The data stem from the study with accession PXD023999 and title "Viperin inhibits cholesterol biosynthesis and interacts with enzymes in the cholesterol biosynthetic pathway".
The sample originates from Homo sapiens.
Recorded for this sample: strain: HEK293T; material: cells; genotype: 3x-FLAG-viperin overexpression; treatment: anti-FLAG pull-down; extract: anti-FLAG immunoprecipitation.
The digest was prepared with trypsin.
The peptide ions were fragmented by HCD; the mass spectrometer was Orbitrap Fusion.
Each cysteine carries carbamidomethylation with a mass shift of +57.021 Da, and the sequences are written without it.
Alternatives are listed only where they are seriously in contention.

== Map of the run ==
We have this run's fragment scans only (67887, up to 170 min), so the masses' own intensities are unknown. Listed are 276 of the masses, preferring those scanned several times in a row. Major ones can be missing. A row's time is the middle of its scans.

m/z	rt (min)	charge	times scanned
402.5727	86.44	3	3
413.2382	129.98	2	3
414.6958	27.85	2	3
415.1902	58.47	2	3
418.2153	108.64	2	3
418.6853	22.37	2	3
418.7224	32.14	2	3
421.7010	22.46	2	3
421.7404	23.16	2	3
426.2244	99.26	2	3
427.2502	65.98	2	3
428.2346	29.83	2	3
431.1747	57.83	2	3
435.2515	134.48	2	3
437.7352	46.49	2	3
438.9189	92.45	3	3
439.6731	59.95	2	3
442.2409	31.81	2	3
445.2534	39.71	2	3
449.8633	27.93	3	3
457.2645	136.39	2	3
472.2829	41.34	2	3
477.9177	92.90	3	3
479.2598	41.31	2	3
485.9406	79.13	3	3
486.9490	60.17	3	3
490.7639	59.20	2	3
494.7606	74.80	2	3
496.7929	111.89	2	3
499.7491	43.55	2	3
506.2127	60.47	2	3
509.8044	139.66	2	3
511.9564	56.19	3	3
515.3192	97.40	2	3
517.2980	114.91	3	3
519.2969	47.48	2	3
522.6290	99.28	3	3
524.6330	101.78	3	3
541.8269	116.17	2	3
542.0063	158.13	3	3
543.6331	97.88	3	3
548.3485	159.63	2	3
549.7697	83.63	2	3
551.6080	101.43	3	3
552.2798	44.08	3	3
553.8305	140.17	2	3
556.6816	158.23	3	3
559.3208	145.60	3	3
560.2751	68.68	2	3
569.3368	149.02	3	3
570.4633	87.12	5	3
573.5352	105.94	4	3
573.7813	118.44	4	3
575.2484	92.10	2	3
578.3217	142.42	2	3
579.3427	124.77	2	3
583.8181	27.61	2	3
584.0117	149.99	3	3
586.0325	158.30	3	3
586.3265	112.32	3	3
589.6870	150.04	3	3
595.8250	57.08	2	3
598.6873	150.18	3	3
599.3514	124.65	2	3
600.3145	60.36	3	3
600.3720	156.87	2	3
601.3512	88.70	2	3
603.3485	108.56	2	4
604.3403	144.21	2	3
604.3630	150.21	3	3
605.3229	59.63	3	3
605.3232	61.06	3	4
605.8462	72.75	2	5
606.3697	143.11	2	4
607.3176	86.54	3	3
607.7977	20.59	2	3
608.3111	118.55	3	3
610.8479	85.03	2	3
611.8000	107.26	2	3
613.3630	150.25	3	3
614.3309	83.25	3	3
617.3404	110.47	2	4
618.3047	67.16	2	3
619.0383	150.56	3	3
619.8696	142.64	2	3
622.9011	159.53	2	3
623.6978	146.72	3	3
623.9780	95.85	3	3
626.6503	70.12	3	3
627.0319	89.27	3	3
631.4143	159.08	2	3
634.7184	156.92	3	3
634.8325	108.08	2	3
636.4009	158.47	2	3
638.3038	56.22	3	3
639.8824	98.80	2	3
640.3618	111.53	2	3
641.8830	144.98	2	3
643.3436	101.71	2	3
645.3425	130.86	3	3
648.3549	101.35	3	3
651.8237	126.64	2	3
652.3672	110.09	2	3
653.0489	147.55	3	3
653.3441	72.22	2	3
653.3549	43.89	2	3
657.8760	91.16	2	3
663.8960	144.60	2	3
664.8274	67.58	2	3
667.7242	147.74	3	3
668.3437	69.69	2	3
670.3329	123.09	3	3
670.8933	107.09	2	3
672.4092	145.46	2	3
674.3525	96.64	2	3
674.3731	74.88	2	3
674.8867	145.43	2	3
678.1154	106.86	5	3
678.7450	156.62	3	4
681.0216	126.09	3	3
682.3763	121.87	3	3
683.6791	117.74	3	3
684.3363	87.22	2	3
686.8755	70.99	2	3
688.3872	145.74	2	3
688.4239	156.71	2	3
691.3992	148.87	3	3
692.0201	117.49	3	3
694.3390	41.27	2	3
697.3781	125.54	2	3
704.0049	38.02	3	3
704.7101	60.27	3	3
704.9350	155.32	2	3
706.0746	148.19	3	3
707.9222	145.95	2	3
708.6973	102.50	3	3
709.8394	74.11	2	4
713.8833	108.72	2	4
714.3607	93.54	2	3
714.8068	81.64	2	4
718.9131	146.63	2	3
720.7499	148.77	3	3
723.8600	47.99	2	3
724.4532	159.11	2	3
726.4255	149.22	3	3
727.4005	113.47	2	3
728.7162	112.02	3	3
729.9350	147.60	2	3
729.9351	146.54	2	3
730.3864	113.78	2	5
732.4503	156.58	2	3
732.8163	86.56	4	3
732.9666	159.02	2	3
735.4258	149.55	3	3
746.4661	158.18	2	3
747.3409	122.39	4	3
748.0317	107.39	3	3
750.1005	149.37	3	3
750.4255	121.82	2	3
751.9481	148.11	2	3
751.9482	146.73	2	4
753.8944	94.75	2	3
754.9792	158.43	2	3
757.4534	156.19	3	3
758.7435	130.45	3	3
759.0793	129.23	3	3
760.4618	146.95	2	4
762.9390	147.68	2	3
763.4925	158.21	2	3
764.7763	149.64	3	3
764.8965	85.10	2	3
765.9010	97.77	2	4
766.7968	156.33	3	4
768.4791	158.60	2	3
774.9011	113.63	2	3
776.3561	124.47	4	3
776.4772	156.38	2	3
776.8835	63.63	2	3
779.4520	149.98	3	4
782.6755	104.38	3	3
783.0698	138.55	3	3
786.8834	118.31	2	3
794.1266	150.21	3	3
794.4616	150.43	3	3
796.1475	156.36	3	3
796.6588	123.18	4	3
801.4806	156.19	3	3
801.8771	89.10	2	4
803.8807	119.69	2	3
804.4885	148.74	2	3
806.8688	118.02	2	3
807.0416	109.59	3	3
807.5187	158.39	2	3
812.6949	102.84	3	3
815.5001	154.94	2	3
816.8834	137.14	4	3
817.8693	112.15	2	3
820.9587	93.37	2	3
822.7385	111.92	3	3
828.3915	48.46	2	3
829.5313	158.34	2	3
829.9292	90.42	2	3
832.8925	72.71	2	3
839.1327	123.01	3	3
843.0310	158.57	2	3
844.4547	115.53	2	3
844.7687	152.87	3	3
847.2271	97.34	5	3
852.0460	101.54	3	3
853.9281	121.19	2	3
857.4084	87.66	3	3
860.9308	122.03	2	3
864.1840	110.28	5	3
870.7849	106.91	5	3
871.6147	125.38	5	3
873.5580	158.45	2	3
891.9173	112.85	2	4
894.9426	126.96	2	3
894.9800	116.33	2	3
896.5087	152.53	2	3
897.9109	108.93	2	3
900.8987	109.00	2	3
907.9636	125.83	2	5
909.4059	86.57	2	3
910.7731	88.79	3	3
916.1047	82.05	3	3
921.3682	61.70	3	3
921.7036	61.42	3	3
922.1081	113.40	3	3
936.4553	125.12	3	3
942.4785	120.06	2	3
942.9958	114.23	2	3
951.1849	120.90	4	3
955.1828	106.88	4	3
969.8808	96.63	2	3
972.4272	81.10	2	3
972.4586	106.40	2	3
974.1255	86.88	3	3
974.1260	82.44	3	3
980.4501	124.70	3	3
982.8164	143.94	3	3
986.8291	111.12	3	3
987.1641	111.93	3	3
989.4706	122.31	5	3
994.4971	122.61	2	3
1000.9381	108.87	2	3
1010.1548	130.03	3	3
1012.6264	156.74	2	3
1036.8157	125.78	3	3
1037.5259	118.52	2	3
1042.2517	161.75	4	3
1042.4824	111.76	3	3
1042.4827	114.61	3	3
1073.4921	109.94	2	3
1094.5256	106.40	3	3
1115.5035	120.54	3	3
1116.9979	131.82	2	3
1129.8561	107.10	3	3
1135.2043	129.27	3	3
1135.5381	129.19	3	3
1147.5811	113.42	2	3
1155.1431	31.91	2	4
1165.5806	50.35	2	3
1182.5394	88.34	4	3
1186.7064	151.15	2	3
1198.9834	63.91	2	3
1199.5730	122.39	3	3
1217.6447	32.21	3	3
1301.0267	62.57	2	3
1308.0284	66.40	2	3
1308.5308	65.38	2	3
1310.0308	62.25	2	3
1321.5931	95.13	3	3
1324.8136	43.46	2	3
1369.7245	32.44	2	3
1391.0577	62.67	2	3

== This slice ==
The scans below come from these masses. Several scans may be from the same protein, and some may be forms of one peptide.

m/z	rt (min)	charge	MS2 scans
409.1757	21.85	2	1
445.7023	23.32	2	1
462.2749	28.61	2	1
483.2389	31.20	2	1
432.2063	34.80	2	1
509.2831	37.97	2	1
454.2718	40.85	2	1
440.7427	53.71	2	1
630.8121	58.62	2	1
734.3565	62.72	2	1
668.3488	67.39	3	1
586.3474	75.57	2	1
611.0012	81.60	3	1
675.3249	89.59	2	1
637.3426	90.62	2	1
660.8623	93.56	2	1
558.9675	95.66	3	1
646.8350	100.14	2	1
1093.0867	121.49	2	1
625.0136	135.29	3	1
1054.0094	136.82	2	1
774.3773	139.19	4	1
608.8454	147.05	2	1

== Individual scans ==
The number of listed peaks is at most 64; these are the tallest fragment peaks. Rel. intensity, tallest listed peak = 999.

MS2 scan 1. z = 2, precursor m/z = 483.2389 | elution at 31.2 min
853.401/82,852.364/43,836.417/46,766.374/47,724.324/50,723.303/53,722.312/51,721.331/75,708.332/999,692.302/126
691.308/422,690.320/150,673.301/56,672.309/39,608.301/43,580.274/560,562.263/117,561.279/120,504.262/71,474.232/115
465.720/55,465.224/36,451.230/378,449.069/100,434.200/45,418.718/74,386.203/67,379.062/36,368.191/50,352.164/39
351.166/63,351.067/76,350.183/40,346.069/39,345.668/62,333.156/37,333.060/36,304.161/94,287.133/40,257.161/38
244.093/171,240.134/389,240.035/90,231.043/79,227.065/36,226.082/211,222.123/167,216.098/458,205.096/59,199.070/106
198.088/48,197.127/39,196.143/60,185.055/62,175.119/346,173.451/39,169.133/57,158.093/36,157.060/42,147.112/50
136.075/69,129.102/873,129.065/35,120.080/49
Candidate: EKQEFER
Reliability: very high
Protein: Nucleolar transcription factor 1 (UBTF, P17480)
Labelled peaks:
- immonium F, 120.080
- y1-NH3, 158.093
- y1, 175.119
- b2-H2O, 240.134
- int. KQ, 257.161
- y2-NH3, 287.133
- y2, 304.161
- y5-H2O^2, 345.668
- b3-H2O, 368.191
- b3, 386.203
- y6^2, 418.718
- y3-NH3, 434.200
- y3, 451.230
- precursor-H2O^2, 474.232
- y4-H2O, 562.263
- y4, 580.274
- y5-H2O, 690.320
- y5-NH3, 691.308
- y5, 708.332

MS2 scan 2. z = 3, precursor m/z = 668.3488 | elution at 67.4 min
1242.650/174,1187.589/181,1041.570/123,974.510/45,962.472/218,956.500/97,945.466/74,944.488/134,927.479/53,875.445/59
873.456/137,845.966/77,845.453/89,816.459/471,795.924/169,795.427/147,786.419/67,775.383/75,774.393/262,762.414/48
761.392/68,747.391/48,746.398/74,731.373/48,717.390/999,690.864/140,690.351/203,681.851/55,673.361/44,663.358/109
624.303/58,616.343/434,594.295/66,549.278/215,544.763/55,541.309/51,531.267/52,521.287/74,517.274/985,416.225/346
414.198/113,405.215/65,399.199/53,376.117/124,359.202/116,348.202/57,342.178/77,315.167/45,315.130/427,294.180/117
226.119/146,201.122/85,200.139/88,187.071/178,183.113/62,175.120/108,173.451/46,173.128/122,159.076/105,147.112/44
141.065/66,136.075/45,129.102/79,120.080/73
Candidate: GEQVPLHGGSPQVTVTGPSR
Reliability: very high
Protein: MLX-interacting protein (MLXIP, Q9HAP2)
Labelled peaks:
- a2, 159.076
- int. VT-CO, 173.128
- y1, 175.120
- int. VT-H2O, 183.113
- b2, 187.071
- int. VT, 201.122
- int. PQ, 226.119
- b3, 315.130
- y3-NH3, 342.178
- int. PLH, 348.202
- y3, 359.202
- y4-NH3, 399.199
- b4, 414.198
- y4, 416.225
- y5, 517.274
- y10^2, 521.287
- int. PLHGGS, 549.278
- b12^2, 594.295
- y6, 616.343
- y14-NH3^2, 681.851
- y14^2, 690.351
- y7, 717.390
- b7, 761.392
- y16-H2O^2, 786.419
- y16^2, 795.427
- y16^2+i, 795.924
- y8, 816.459
- b9, 875.445
- b10, 962.472
- y10, 1041.570
- b12, 1187.589
- y13, 1242.650

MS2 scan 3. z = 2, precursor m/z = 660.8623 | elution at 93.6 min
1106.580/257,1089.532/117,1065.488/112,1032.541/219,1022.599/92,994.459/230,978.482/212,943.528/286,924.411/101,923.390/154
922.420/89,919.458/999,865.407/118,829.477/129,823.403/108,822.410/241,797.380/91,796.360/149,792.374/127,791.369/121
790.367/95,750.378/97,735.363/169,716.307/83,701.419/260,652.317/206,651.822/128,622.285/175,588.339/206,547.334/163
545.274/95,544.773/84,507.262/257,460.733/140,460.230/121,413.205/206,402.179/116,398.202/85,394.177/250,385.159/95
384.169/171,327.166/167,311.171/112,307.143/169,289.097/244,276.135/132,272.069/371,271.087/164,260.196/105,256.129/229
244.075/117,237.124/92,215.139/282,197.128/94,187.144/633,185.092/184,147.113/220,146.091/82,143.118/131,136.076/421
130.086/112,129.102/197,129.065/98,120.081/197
Candidate: LTYNQINDVIK
Reliability: very high
Protein: SKA complex subunit 1 (SKA1, Q96BD8)
Labelled peaks:
- y1-H2O, 129.102
- y1-NH3, 130.086
- immonium Y, 136.076
- y1, 147.113
- a2, 187.144
- b2-H2O, 197.128
- b2, 215.139
- y2, 260.196
- y5, 588.339
- y6, 701.419
- y7, 829.477
- y8, 943.528
- y9, 1106.580
Looks chimeric with: QCLPSLDLSCK [z=2] - b2 289.097, y2 307.143, y3 394.177, b3 402.179, y4 507.262, y5 622.285, y8 919.458, y9 1032.541

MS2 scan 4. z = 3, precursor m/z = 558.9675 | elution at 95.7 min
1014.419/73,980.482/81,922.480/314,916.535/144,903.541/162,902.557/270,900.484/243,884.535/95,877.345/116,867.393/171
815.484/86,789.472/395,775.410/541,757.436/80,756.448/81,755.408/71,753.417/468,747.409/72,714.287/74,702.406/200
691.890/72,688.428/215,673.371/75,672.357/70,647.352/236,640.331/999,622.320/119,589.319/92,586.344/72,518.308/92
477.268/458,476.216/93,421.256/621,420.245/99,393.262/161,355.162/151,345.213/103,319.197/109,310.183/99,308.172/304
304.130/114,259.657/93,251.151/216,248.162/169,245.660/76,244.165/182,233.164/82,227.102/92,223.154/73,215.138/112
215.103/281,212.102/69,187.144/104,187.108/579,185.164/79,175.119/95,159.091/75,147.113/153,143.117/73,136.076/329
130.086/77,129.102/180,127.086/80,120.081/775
Candidate: LHGLPEQFLYGTATK
Reliability: very high
Protein: DNA topoisomerase 2-beta (TOP2B, Q02880)
Labelled peaks:
- immonium F, 120.081
- y1-H2O, 129.102
- y1-NH3, 130.086
- immonium Y, 136.076
- y1, 147.113
- a2, 223.154
- int. PE, 227.102
- y2, 248.162
- b2, 251.151
- b5^2, 259.657
- b3, 308.172
- y3, 319.197
- int. PEQ, 355.162
- a4, 393.262
- y4, 420.245
- b4, 421.256
- y5, 477.268
- b5, 518.308
- y6-H2O, 622.320
- y6, 640.331
- b6, 647.352
- y7, 753.417
- b7, 775.410
- y8, 900.484
- b8, 922.480
Looks chimeric with: AMTILLEEAK [z=2] - y5 589.319, y6 702.406, y7 815.484, y8 916.535

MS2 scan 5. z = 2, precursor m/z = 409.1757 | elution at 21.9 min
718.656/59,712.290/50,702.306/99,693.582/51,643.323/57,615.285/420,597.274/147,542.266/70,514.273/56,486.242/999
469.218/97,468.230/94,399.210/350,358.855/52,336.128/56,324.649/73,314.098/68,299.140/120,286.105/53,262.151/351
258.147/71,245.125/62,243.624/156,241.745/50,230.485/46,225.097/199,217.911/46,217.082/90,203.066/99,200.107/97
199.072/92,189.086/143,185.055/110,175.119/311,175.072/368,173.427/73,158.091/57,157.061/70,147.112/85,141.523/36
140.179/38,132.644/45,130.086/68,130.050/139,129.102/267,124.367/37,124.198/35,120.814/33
Candidate: DSESHSR
Reliability: very high
Protein: Scaffold attachment factor B1 (SAFB, Q15424)
Labelled peaks:
- y1-NH3, 158.091
- a2, 175.072
- y1, 175.119
- b2-H2O, 185.055
- int. SE-CO, 189.086
- int. SE-H2O, 199.072
- b2, 203.066
- int. SE, 217.082
- int. SH, 225.097
- y4^2, 243.624
- y2-NH3, 245.125
- y2, 262.151
- y5-H2O^2, 299.140
- b3-H2O, 314.098
- y3, 399.210
- y4-H2O, 468.230
- y4-NH3, 469.218
- y4, 486.242
- y5-H2O, 597.274
- y5, 615.285

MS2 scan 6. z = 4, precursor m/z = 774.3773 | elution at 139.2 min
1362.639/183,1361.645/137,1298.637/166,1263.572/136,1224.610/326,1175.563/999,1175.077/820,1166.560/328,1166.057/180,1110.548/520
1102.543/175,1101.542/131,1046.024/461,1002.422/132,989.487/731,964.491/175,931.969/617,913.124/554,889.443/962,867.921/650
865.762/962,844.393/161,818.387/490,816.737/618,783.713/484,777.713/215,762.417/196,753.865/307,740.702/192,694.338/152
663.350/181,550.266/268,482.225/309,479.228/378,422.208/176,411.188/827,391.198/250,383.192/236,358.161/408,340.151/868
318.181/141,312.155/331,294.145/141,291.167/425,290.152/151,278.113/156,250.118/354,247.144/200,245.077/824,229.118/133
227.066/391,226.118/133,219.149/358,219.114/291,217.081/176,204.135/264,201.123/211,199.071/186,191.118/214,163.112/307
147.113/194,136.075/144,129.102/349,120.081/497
Candidate: EDLAAFVEELDKVESQEREDVLAGMSGK
Reliability: very high
Protein: DNA topoisomerase 2-beta (TOP2B, Q02880)
Labelled peaks:
- immonium F, 120.081
- y1-H2O, 129.102
- y1, 147.113
- int. AF-CO, 191.118
- int. DL-CO, 201.123
- y2, 204.135
- a2, 217.081
- int. AF, 219.114
- int. FV-CO, 219.149
- b2-H2O, 227.066
- int. DL, 229.118
- b2, 245.077
- int. FV, 247.144
- int. AAF, 290.152
- y3, 291.167
- int. AFV, 318.181
- b3-H2O, 340.151
- b3, 358.161
- b4-H2O, 411.188
- y4, 422.208
- y5, 479.228
- b5-H2O, 482.225
- y6, 550.266
- y7, 663.350
- y20^3, 740.702
- y14^2, 753.865
- y8, 762.417
- y21^3, 783.713
- y22^3, 816.737
- y15^2, 818.387
- y23^3, 865.762
- y16^2, 867.921
- y24^3, 889.443
- y25^3, 913.124
- y17^2, 931.969
- y18^2, 989.487
- y19^2, 1046.024
- y20-H2O^2, 1101.542
- y20^2, 1110.548
- y21-H2O^2, 1166.057
- y21-NH3^2, 1166.560
- y21^2, 1175.077
- y22^2, 1224.610

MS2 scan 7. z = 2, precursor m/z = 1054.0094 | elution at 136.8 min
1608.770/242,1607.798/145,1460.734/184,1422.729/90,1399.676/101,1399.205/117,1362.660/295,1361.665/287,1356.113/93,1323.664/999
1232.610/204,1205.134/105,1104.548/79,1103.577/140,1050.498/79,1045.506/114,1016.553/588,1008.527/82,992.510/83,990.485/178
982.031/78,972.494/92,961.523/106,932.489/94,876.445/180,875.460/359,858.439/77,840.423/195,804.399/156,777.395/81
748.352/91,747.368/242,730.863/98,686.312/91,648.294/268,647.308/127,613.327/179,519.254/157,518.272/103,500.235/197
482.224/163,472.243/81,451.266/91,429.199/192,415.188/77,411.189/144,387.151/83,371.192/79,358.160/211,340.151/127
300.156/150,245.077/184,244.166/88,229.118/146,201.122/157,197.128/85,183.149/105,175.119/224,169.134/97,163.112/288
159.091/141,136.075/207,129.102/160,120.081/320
Relative to scan 6, this peptide measures about 987.48 Da lighter. Recurring here: that scan's b2 and b3. Moved by the same mass, divided by the ion's charge: scan 6's y22^2 to 730.863 (y12^2 here).
Candidate: EDLAAFVEELDKVESQER
Reliability: very high
Protein: DNA topoisomerase 2-beta (TOP2B, Q02880)
Labelled peaks:
- immonium F, 120.081
- y1, 175.119
- int. DL-CO, 201.122
- int. DL, 229.118
- b2, 245.077
- int. DLA, 300.156
- b3-H2O, 340.151
- b3, 358.160
- int. DLAA, 371.192
- b4-H2O, 411.189
- y3-NH3, 415.188
- b4, 429.199
- a5, 472.243
- b5-H2O, 482.224
- b5, 500.235
- y4, 519.254
- b6, 647.308
- y5, 648.294
- y12^2, 730.863
- y6, 747.368
- y13^2, 804.399
- y7-NH3, 858.439
- y7, 875.460
- y8, 990.485
- precursor-NH3^2, 1045.506
- y9, 1103.577
- y10, 1232.610
- y11, 1361.665
- y11+i, 1362.660
- y12, 1460.734
- y13, 1607.798

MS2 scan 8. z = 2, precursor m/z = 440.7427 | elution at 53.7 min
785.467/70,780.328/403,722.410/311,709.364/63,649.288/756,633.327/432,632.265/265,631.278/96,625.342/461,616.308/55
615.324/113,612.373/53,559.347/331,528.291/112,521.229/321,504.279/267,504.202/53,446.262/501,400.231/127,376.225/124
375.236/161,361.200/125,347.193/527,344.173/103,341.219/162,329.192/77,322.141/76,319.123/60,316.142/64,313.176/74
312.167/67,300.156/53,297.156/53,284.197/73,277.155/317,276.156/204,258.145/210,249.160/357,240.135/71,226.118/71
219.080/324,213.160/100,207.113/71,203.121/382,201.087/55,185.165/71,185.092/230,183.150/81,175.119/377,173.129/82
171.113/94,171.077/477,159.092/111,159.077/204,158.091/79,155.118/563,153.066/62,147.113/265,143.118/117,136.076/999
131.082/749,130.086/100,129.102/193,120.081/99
Candidate: SAYLVAEK
Reliability: very high
Protein: Heat shock protein HSP 90-beta (HSP90AB1, P08238) (or a close relative)
Labelled peaks:
- y1-H2O, 129.102
- y1-NH3, 130.086
- a2, 131.082
- immonium Y, 136.076
- y1, 147.113
- b2, 159.077
- y2-H2O, 258.145
- y2, 276.156
- int. LVA, 284.197
- int. VAE, 300.156
- b3, 322.141
- y3, 347.193
- int. YLV, 376.225
- y4, 446.262
- y5, 559.347
- y6, 722.410

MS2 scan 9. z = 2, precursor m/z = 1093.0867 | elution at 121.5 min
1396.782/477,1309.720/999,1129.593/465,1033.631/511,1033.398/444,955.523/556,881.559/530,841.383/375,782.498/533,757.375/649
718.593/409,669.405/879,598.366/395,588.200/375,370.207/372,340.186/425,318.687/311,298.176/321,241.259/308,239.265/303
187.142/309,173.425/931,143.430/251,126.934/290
Candidate: EGMLASTVSQSNVVIAPAAIAR
Reliability: low
Protein: MLX-interacting protein (MLXIP, Q9HAP2), if the peptide is right
Labelled peaks:
- y6, 598.366
- y7, 669.405
- y8, 782.498
- y9, 881.559
- y14, 1396.782

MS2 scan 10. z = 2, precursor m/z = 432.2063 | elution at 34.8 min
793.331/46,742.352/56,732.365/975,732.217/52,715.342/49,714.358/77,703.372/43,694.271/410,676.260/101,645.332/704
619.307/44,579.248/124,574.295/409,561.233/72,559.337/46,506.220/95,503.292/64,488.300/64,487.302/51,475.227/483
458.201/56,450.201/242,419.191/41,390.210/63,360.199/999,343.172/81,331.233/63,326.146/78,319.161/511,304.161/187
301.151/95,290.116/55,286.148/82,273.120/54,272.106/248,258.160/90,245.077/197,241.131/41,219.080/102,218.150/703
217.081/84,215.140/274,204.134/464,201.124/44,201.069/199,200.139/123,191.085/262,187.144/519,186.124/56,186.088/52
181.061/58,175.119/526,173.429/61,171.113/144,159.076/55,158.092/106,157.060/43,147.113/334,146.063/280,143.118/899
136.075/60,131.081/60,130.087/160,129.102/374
Candidate: MSAVDGQR
Reliability: very high
Protein: DNA mismatch repair protein Msh2 (MSH2, P43246)
Labelled peaks:
- int. SA-CO, 131.081
- int. AV-CO, 143.118
- y1-NH3, 158.092
- int. SA, 159.076
- int. AV, 171.113
- y1, 175.119
- int. GQ, 186.088
- a2, 191.085
- b2-H2O, 201.069
- b2, 219.080
- b3-H2O, 272.106
- y2-NH3, 286.148
- b3, 290.116
- y3-NH3, 343.172
- y3, 360.199
- y4-NH3, 458.201
- y4, 475.227
- b6, 561.233
- y5, 574.295
- y6, 645.332
- y7-H2O, 714.358
- y7-NH3, 715.342
- y7, 732.365

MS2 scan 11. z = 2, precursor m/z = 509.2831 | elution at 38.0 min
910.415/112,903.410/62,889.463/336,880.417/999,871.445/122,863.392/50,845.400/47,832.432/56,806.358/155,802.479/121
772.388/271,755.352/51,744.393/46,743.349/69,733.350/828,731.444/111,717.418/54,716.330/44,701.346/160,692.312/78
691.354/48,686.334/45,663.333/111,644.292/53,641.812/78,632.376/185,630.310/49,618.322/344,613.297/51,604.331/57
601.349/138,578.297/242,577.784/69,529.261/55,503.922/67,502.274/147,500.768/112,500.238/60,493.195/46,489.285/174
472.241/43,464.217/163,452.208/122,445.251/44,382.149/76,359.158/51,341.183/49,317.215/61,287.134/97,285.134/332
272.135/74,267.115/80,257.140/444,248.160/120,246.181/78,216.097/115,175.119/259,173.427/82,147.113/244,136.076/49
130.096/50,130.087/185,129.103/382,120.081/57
Candidate: KGDLDTAAVK
Reliability: very high
Protein: DNA topoisomerase 2-beta (TOP2B, Q02880)
Labelled peaks:
- y1-H2O, 129.103
- y1-NH3, 130.087
- y1, 147.113
- y2, 246.181
- y3, 317.215
- int. DTAA, 359.158
- precursor-NH3^2, 500.768
- b5, 529.261
- y6, 604.331
- b6, 630.310
- b7, 701.346
- y7, 717.418
- a8, 744.393
- b8-NH3, 755.352
- b8, 772.388
- y8, 832.432
- b9, 871.445
- y9, 889.463

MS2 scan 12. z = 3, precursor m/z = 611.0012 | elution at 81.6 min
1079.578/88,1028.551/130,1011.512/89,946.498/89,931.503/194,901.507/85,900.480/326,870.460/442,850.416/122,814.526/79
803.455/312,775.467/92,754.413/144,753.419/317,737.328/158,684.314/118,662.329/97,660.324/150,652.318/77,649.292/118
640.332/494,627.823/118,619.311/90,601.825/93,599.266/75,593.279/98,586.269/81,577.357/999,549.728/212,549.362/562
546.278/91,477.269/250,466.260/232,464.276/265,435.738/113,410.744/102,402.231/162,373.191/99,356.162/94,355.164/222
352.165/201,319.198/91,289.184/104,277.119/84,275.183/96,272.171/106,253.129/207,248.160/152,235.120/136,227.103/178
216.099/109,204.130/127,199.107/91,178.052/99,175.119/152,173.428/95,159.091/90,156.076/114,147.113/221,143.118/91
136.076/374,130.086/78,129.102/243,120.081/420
Against scan 4, the neutral mass is about 156.10 Da heavier. The peaks in common include scan 4's y1, y2, y3, y5, y6, y7 and y8. Shifted by that mass: scan 4's b3 to 464.276 (b4 here), b4 to 577.357 (b5 here), b6 to 803.455 (b7 here), b7 to 931.503 (b8 here).
Candidate: RLHGLPEQFLYGTATK
Reliability: very high
Protein: DNA topoisomerase 2-beta (TOP2B, Q02880)
Labelled peaks:
- immonium F, 120.081
- y1-H2O, 129.102
- y1-NH3, 130.086
- immonium Y, 136.076
- y1, 147.113
- int. PE-CO, 199.107
- b3^2, 204.130
- int. PE, 227.103
- y2, 248.160
- b5^2, 289.184
- y3, 319.198
- int. PEQ, 355.164
- b7^2, 402.231
- b4, 464.276
- b8^2, 466.260
- y5, 477.269
- a5, 549.362
- b5, 577.357
- y11-NH3^2, 619.311
- y11^2, 627.823
- y6, 640.332
- y7, 753.419
- b7, 803.455
- y8, 900.480
- b8, 931.503
- y9-NH3, 1011.512
- y9, 1028.551

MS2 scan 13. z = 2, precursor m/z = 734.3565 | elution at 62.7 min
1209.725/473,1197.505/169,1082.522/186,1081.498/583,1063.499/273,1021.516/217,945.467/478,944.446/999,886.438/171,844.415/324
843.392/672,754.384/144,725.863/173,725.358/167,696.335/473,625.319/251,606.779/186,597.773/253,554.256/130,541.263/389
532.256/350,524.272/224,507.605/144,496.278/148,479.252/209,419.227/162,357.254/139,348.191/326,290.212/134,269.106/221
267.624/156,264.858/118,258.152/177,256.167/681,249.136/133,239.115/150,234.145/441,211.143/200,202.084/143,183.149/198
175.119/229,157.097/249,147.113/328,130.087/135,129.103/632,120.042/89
Candidate: GVVMHTFGGYANSK
Reliability: very high
Protein: WD repeat-containing protein 82 (WDR82, Q6UXN9)
Labelled peaks:
- a2, 129.103
- y1-NH3, 130.087
- y1, 147.113
- b2, 157.097
- int. NS, 202.084
- y2, 234.145
- int. HT, 239.115
- b3, 256.167
- int. MH, 269.106
- y3, 348.191
- y4, 419.227
- b5, 524.272
- y10-H2O^2, 532.256
- y10^2, 541.263
- y11-H2O^2, 597.773
- y11^2, 606.779
- b6, 625.319
- y7, 696.335
- precursor-H2O^2, 725.358
- precursor-H2O^2+i, 725.863
- b7-H2O, 754.384
- y8, 843.392
- b9, 886.438
- y9, 944.446
- y10-H2O, 1063.499
- y10, 1081.498

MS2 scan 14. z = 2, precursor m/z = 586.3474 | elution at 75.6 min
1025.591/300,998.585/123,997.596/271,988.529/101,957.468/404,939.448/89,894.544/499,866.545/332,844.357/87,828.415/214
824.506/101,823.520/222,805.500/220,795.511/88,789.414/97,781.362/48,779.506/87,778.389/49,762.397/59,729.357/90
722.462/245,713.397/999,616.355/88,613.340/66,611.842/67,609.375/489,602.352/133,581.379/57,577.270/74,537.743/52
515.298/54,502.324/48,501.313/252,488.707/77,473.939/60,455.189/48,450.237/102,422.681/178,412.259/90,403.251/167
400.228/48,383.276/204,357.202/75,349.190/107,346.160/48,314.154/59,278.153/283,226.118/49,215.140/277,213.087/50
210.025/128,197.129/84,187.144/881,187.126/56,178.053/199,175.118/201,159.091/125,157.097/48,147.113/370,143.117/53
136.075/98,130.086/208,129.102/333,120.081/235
Candidate: RIIPEITAMK
Reliability: very high
Protein: DNA topoisomerase 2-beta (TOP2B, Q02880)
Labelled peaks:
- y1-H2O, 129.102
- y1-NH3, 130.086
- y1, 147.113
- y2, 278.153
- y3, 349.190
- b3, 383.276
- b7-H2O^2, 403.251
- b7^2, 412.259
- y4, 450.237
- a5, 581.379
- b5, 609.375
- b6, 722.462
- y7, 789.414
- a7, 795.511
- b7-H2O, 805.500
- b7, 823.520
- a8, 866.545
- b8, 894.544
- a9, 997.596
- b9, 1025.591

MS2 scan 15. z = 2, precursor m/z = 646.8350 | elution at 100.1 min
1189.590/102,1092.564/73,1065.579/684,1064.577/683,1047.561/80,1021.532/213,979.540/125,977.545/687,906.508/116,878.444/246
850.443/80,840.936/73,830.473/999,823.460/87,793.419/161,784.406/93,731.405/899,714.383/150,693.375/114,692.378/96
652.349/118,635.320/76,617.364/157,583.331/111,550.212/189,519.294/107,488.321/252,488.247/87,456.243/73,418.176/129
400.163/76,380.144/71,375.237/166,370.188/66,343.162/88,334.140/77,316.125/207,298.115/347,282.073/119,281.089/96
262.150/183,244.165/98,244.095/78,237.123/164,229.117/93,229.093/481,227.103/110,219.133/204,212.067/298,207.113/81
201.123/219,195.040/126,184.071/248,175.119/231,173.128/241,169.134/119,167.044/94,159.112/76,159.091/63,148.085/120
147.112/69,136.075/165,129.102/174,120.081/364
Candidate: NNSFVNEIISR
Reliability: very high
Protein: DNA mismatch repair protein Msh2 (MSH2, P43246)
Labelled peaks:
- immonium F, 120.081
- int. IS-CO, 173.128
- y1, 175.119
- int. IS, 201.123
- b2-NH3, 212.067
- b2, 229.093
- int. NE, 244.095
- y2, 262.150
- b3-H2O, 298.115
- b3, 316.125
- int. VNE, 343.162
- y3, 375.237
- int. VNEI, 456.243
- y4, 488.321
- y5, 617.364
- y6-NH3, 714.383
- y6, 731.405
- y7, 830.473
- y8, 977.545
- y9-NH3, 1047.561
- y9, 1064.577
- y9+i, 1065.579

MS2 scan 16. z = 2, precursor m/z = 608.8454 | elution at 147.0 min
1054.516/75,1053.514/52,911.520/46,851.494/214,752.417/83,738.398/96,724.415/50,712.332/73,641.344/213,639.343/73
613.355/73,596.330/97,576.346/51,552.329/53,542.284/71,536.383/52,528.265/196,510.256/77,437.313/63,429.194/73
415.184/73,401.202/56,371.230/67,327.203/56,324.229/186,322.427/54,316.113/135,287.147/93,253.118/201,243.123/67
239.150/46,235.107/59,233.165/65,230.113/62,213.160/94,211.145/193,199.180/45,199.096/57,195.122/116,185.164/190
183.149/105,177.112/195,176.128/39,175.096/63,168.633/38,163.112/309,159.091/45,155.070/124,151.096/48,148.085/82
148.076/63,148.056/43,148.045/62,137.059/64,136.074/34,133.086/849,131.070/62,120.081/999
Candidate: LVAEDIPLLFS
Reliability: very high
Protein: Cytoplasmic dynein 1 heavy chain 1 (DYNC1H1, Q14204)
Labelled peaks:
- immonium F, 120.081
- a2, 185.164
- b2, 213.160
- y2-H2O, 235.107
- y2, 253.118
- int. AED, 316.113
- int. IPL, 324.229
- int. VAED, 415.184
- int. AEDI, 429.194
- int. IPLL, 437.313
- b5-H2O, 510.256
- b5, 528.265
- y5, 576.346
- a6, 613.355
- b6, 641.344
- b7, 738.398
- b8, 851.494

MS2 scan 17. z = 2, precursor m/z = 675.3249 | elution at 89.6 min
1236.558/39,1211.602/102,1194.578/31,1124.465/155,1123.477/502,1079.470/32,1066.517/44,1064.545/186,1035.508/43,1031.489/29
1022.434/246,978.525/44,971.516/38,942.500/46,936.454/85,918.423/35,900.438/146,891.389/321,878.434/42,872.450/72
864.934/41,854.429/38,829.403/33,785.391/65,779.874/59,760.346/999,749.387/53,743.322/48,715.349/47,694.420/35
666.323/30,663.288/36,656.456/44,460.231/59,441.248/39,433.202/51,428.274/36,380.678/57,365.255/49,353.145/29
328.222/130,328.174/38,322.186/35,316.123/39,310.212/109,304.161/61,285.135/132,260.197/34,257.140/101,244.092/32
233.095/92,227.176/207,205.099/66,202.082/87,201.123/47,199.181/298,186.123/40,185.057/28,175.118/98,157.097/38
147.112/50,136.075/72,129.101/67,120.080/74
Candidate: LLTMMPTEEER
Reliability: very high
Protein: FH1/FH2 domain-containing protein 1 (FHOD1, Q9Y613)
Labelled peaks:
- y1, 175.118
- a2, 199.181
- int. TM-CO, 205.099
- b2, 227.176
- int. TM, 233.095
- y2, 304.161
- b3-H2O, 310.212
- b3, 328.222
- y6^2, 380.678
- y3, 433.202
- b4-H2O, 441.248
- y5, 663.288
- precursor-H2O^2, 666.323
- y6-NH3, 743.322
- y6, 760.346
- y7, 891.389
- y8, 1022.434
- y9, 1123.477
- y10, 1236.558

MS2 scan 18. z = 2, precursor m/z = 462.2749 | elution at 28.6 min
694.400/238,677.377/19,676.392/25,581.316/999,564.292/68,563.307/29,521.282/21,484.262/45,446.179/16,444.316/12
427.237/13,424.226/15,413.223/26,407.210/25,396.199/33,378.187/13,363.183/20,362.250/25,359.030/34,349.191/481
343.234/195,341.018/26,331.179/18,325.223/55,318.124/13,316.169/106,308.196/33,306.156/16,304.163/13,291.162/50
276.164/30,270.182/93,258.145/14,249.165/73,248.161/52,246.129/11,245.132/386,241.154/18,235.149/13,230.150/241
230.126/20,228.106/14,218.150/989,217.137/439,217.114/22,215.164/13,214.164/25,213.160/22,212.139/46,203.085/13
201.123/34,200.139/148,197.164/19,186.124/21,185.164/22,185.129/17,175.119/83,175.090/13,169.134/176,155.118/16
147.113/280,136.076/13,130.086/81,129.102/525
Candidate: TKIPAHTR
Reliability: very high
Protein: Target of rapamycin complex subunit LST8 (MLST8, Q9BVC4)
Labelled peaks:
- y1, 175.119
- b2-H2O, 212.139
- b2, 230.150
- y2, 276.164
- y5^2, 291.162
- int. PAH, 306.156
- b3-H2O, 325.223
- b3, 343.234
- y3-NH3, 396.199
- y3, 413.223
- y4, 484.262
- y5-H2O, 563.307
- y5-NH3, 564.292
- y5, 581.316
- y6-H2O, 676.392
- y6-NH3, 677.377
- y6, 694.400

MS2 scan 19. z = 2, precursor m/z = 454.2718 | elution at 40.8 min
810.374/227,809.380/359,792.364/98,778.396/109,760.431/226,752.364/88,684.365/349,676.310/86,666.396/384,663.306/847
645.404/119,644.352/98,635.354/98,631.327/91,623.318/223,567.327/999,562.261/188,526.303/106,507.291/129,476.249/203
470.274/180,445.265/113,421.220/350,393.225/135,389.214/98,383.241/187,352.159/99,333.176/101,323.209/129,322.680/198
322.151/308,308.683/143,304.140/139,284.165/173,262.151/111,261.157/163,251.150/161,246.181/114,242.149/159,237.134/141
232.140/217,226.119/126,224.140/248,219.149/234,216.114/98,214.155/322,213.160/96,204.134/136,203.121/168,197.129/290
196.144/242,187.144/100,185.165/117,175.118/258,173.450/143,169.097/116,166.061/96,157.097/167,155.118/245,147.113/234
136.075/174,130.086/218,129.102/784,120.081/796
Candidate: QLVPSHVK
Reliability: very high
Protein: Epoxide hydrolase 1 (EPHX1, P07099)
Labelled peaks:
- y1-H2O, 129.102
- y1-NH3, 130.086
- y1, 147.113
- a2, 214.155
- b2-H2O, 224.140
- b2, 242.149
- y2, 246.181
- y5^2, 284.165
- int. PSH-H2O, 304.140
- int. PSH, 322.151
- b6-H2O^2, 322.680
- b3-H2O, 323.209
- y3, 383.241
- int. VPSH, 421.220
- precursor-H2O^2, 445.265
- y4, 470.274
- b5-H2O, 507.291
- y5, 567.327
- b6-H2O, 644.352
- y6, 666.396

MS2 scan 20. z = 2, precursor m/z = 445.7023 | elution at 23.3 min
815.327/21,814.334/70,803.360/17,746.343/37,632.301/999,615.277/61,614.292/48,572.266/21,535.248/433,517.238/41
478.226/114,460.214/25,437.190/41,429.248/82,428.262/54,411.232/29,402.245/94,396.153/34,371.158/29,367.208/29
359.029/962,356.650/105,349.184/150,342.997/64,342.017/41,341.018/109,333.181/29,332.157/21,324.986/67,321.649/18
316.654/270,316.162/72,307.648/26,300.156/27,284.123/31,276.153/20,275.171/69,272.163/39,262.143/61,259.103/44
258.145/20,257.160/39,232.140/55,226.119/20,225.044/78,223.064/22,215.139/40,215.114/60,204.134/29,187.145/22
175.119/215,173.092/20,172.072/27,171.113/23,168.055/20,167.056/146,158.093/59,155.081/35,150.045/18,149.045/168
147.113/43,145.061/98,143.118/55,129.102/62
Candidate: SGNPGESSR
Reliability: very high
Protein: Target of rapamycin complex subunit LST8 (MLST8, Q9BVC4)
Labelled peaks:
- b2, 145.061
- int. PG, 155.081
- y1-NH3, 158.093
- int. GN, 172.072
- y1, 175.119
- b3, 259.103
- int. PGE, 284.123
- y6-H2O^2, 307.648
- y6^2, 316.654
- y3-NH3, 332.157
- y3, 349.184
- int. PGES, 371.158
- b5-NH3, 396.153
- precursor-NH3^2, 437.190
- y4-H2O, 460.214
- y4, 478.226
- y5-H2O, 517.238
- y5, 535.248
- y6-H2O, 614.292
- y6-NH3, 615.277
- y6, 632.301
- y7, 746.343
- y8, 803.360

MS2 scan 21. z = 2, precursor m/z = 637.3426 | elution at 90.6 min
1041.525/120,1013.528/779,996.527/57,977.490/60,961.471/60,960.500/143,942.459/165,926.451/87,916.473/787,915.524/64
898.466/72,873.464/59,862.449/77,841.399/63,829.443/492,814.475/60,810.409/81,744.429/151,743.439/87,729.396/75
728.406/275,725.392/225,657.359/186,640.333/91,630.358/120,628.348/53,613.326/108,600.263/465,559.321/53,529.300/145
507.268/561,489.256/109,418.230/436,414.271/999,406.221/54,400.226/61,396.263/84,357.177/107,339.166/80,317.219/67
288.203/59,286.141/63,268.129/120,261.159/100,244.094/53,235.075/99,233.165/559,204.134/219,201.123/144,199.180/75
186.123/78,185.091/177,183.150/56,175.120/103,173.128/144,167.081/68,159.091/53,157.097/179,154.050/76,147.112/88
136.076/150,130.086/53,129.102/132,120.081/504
Candidate: LFPSTAQDPLGK
Reliability: very high
Protein: MLX-interacting protein (MLXIP, Q9HAP2)
Labelled peaks:
- immonium F, 120.081
- y1-H2O, 129.102
- y1-NH3, 130.086
- y1, 147.112
- int. PS-CO, 157.097
- int. PS-H2O, 167.081
- int. PS, 185.091
- y2-H2O, 186.123
- y2, 204.134
- a2, 233.165
- int. QD, 244.094
- b2, 261.159
- int. PST-H2O, 268.129
- int. PST, 286.141
- y3, 317.219
- int. PSTA, 357.177
- y4-H2O, 396.263
- y8-H2O^2, 406.221
- y4, 414.271
- y10^2, 507.268
- y5, 529.300
- int. PSTAQD, 600.263
- y6-NH3, 640.333
- y6, 657.359
- y8, 829.443
- y9-H2O, 898.466
- y9, 916.473
- y10, 1013.528

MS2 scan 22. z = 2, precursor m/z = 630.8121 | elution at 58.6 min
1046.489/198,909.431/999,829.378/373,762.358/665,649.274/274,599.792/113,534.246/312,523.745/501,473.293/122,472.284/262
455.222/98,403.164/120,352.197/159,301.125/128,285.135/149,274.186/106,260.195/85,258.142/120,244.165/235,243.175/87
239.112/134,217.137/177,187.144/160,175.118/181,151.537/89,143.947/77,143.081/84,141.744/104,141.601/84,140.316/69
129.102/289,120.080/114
Candidate: LTHFLDQCAR
Reliability: very high
Protein: FH1/FH2 domain-containing protein 1 (FHOD1, Q9Y613)
Labelled peaks:
- immonium F, 120.080
- y1, 175.118
- a2, 187.144
- int. TH, 239.112
- int. HF, 285.135
- b3, 352.197
- y7^2, 455.222
- y8^2, 523.745
- y4, 534.246
- y5, 649.274
- y6, 762.358
- y7, 909.431
- y8, 1046.489

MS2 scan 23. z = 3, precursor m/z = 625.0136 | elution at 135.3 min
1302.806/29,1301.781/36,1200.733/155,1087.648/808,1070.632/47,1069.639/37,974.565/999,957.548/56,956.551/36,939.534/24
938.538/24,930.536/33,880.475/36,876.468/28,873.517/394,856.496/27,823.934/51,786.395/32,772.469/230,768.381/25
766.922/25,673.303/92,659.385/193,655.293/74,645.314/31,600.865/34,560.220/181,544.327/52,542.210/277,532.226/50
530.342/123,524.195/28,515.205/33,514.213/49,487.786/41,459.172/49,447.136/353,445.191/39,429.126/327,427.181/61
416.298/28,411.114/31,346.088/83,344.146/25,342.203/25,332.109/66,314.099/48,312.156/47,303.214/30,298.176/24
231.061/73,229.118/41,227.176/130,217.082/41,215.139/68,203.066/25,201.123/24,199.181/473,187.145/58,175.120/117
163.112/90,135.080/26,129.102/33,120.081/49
Candidate: ILDDDTIITTLENLKR
Reliability: very high
Protein: Cytoplasmic dynein 1 heavy chain 1 (DYNC1H1, Q14204)
Labelled peaks:
- y1, 175.120
- int. TI-CO, 187.145
- a2, 199.181
- int. LD-CO, 201.123
- int. DD-CO, 203.066
- int. TI, 215.139
- int. DT, 217.082
- b2, 227.176
- int. LD, 229.118
- int. DD, 231.061
- y2, 303.214
- int. DDT-H2O, 314.099
- int. DDT, 332.109
- b3, 342.203
- int. LDD, 344.146
- int. DDD, 346.088
- y3, 416.298
- int. DDTI, 445.191
- int. DDDT, 447.136
- int. LDDD, 459.172
- y8^2, 487.786
- y4, 530.342
- y9^2, 544.327
- y10^2, 600.865
- a6, 645.314
- b6-H2O, 655.293
- y5, 659.385
- b6, 673.303
- b7-H2O, 768.381
- y6, 772.469
- b7, 786.395
- y14^2, 823.934
- y7-NH3, 856.496
- y7, 873.517
- y15^2, 880.475
- y8-H2O, 956.551
- y8, 974.565
- y9-H2O, 1069.639
- y9, 1087.648
- y10, 1200.733
- y11, 1301.781

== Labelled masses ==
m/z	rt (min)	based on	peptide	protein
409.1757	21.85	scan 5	DSESHSR	SAFB
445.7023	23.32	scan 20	SGNPGESSR	MLST8
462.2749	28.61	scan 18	TKIPAHTR	MLST8
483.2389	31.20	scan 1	EKQEFER	UBTF
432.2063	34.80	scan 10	MSAVDGQR	MSH2
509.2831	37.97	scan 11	KGDLDTAAVK	TOP2B
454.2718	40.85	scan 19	QLVPSHVK	EPHX1
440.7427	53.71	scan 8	SAYLVAEK	HSP90AB1 (or a close relative)
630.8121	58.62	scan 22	LTHFLDQCAR	FHOD1
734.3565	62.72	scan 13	GVVMHTFGGYANSK	WDR82
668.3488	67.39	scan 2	GEQVPLHGGSPQVTVTGPSR	MLXIP
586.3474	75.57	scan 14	RIIPEITAMK	TOP2B
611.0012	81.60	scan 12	RLHGLPEQFLYGTATK	TOP2B
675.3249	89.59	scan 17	LLTMMPTEEER	FHOD1
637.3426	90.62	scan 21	LFPSTAQDPLGK	MLXIP
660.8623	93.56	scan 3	LTYNQINDVIK	SKA1
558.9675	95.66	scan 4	LHGLPEQFLYGTATK	TOP2B
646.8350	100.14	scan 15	NNSFVNEIISR	MSH2
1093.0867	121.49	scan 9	EGMLASTVSQSNVVIAPAAIAR (uncertain)	MLXIP, if the peptide is right
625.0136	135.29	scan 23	ILDDDTIITTLENLKR	DYNC1H1
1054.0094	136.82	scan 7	EDLAAFVEELDKVESQER	TOP2B
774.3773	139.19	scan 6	EDLAAFVEELDKVESQEREDVLAGMSGK	TOP2B
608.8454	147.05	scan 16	LVAEDIPLLFS	DYNC1H1

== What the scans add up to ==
- Scans 2 and 21: 2 peptides of MLX-interacting protein (MLXIP, Q9HAP2). These scans cover residues 648-679 of its 919 residues. Scan 9 may belong here too.
- Scans 4, 6, 7, 11, 12 and 14: 6 peptides of DNA topoisomerase 2-beta (TOP2B, Q02880). These scans cover residues 697-712, 1187-1214, 1241-1250 and 1262-1271 of its 1626 residues.
- Scans 10 and 15: 2 peptides of DNA mismatch repair protein Msh2 (MSH2, P43246). These scans cover residues 152-159 and 919-929 of its 934 residues.
- Scans 16 and 23: 2 peptides of Cytoplasmic dynein 1 heavy chain 1 (DYNC1H1, Q14204). These scans cover residues 2149-2159 and 3760-3775 of its 4646 residues.
- Scans 17 and 22: 2 peptides of FH1/FH2 domain-containing protein 1 (FHOD1, Q9Y613). These scans cover residues 736-746 and 929-938 of its 1164 residues.
- Scans 18 and 20: 2 peptides of Target of rapamycin complex subunit LST8 (MLST8, Q9BVC4). These scans cover residues 214-221 and 262-270 of its 326 residues.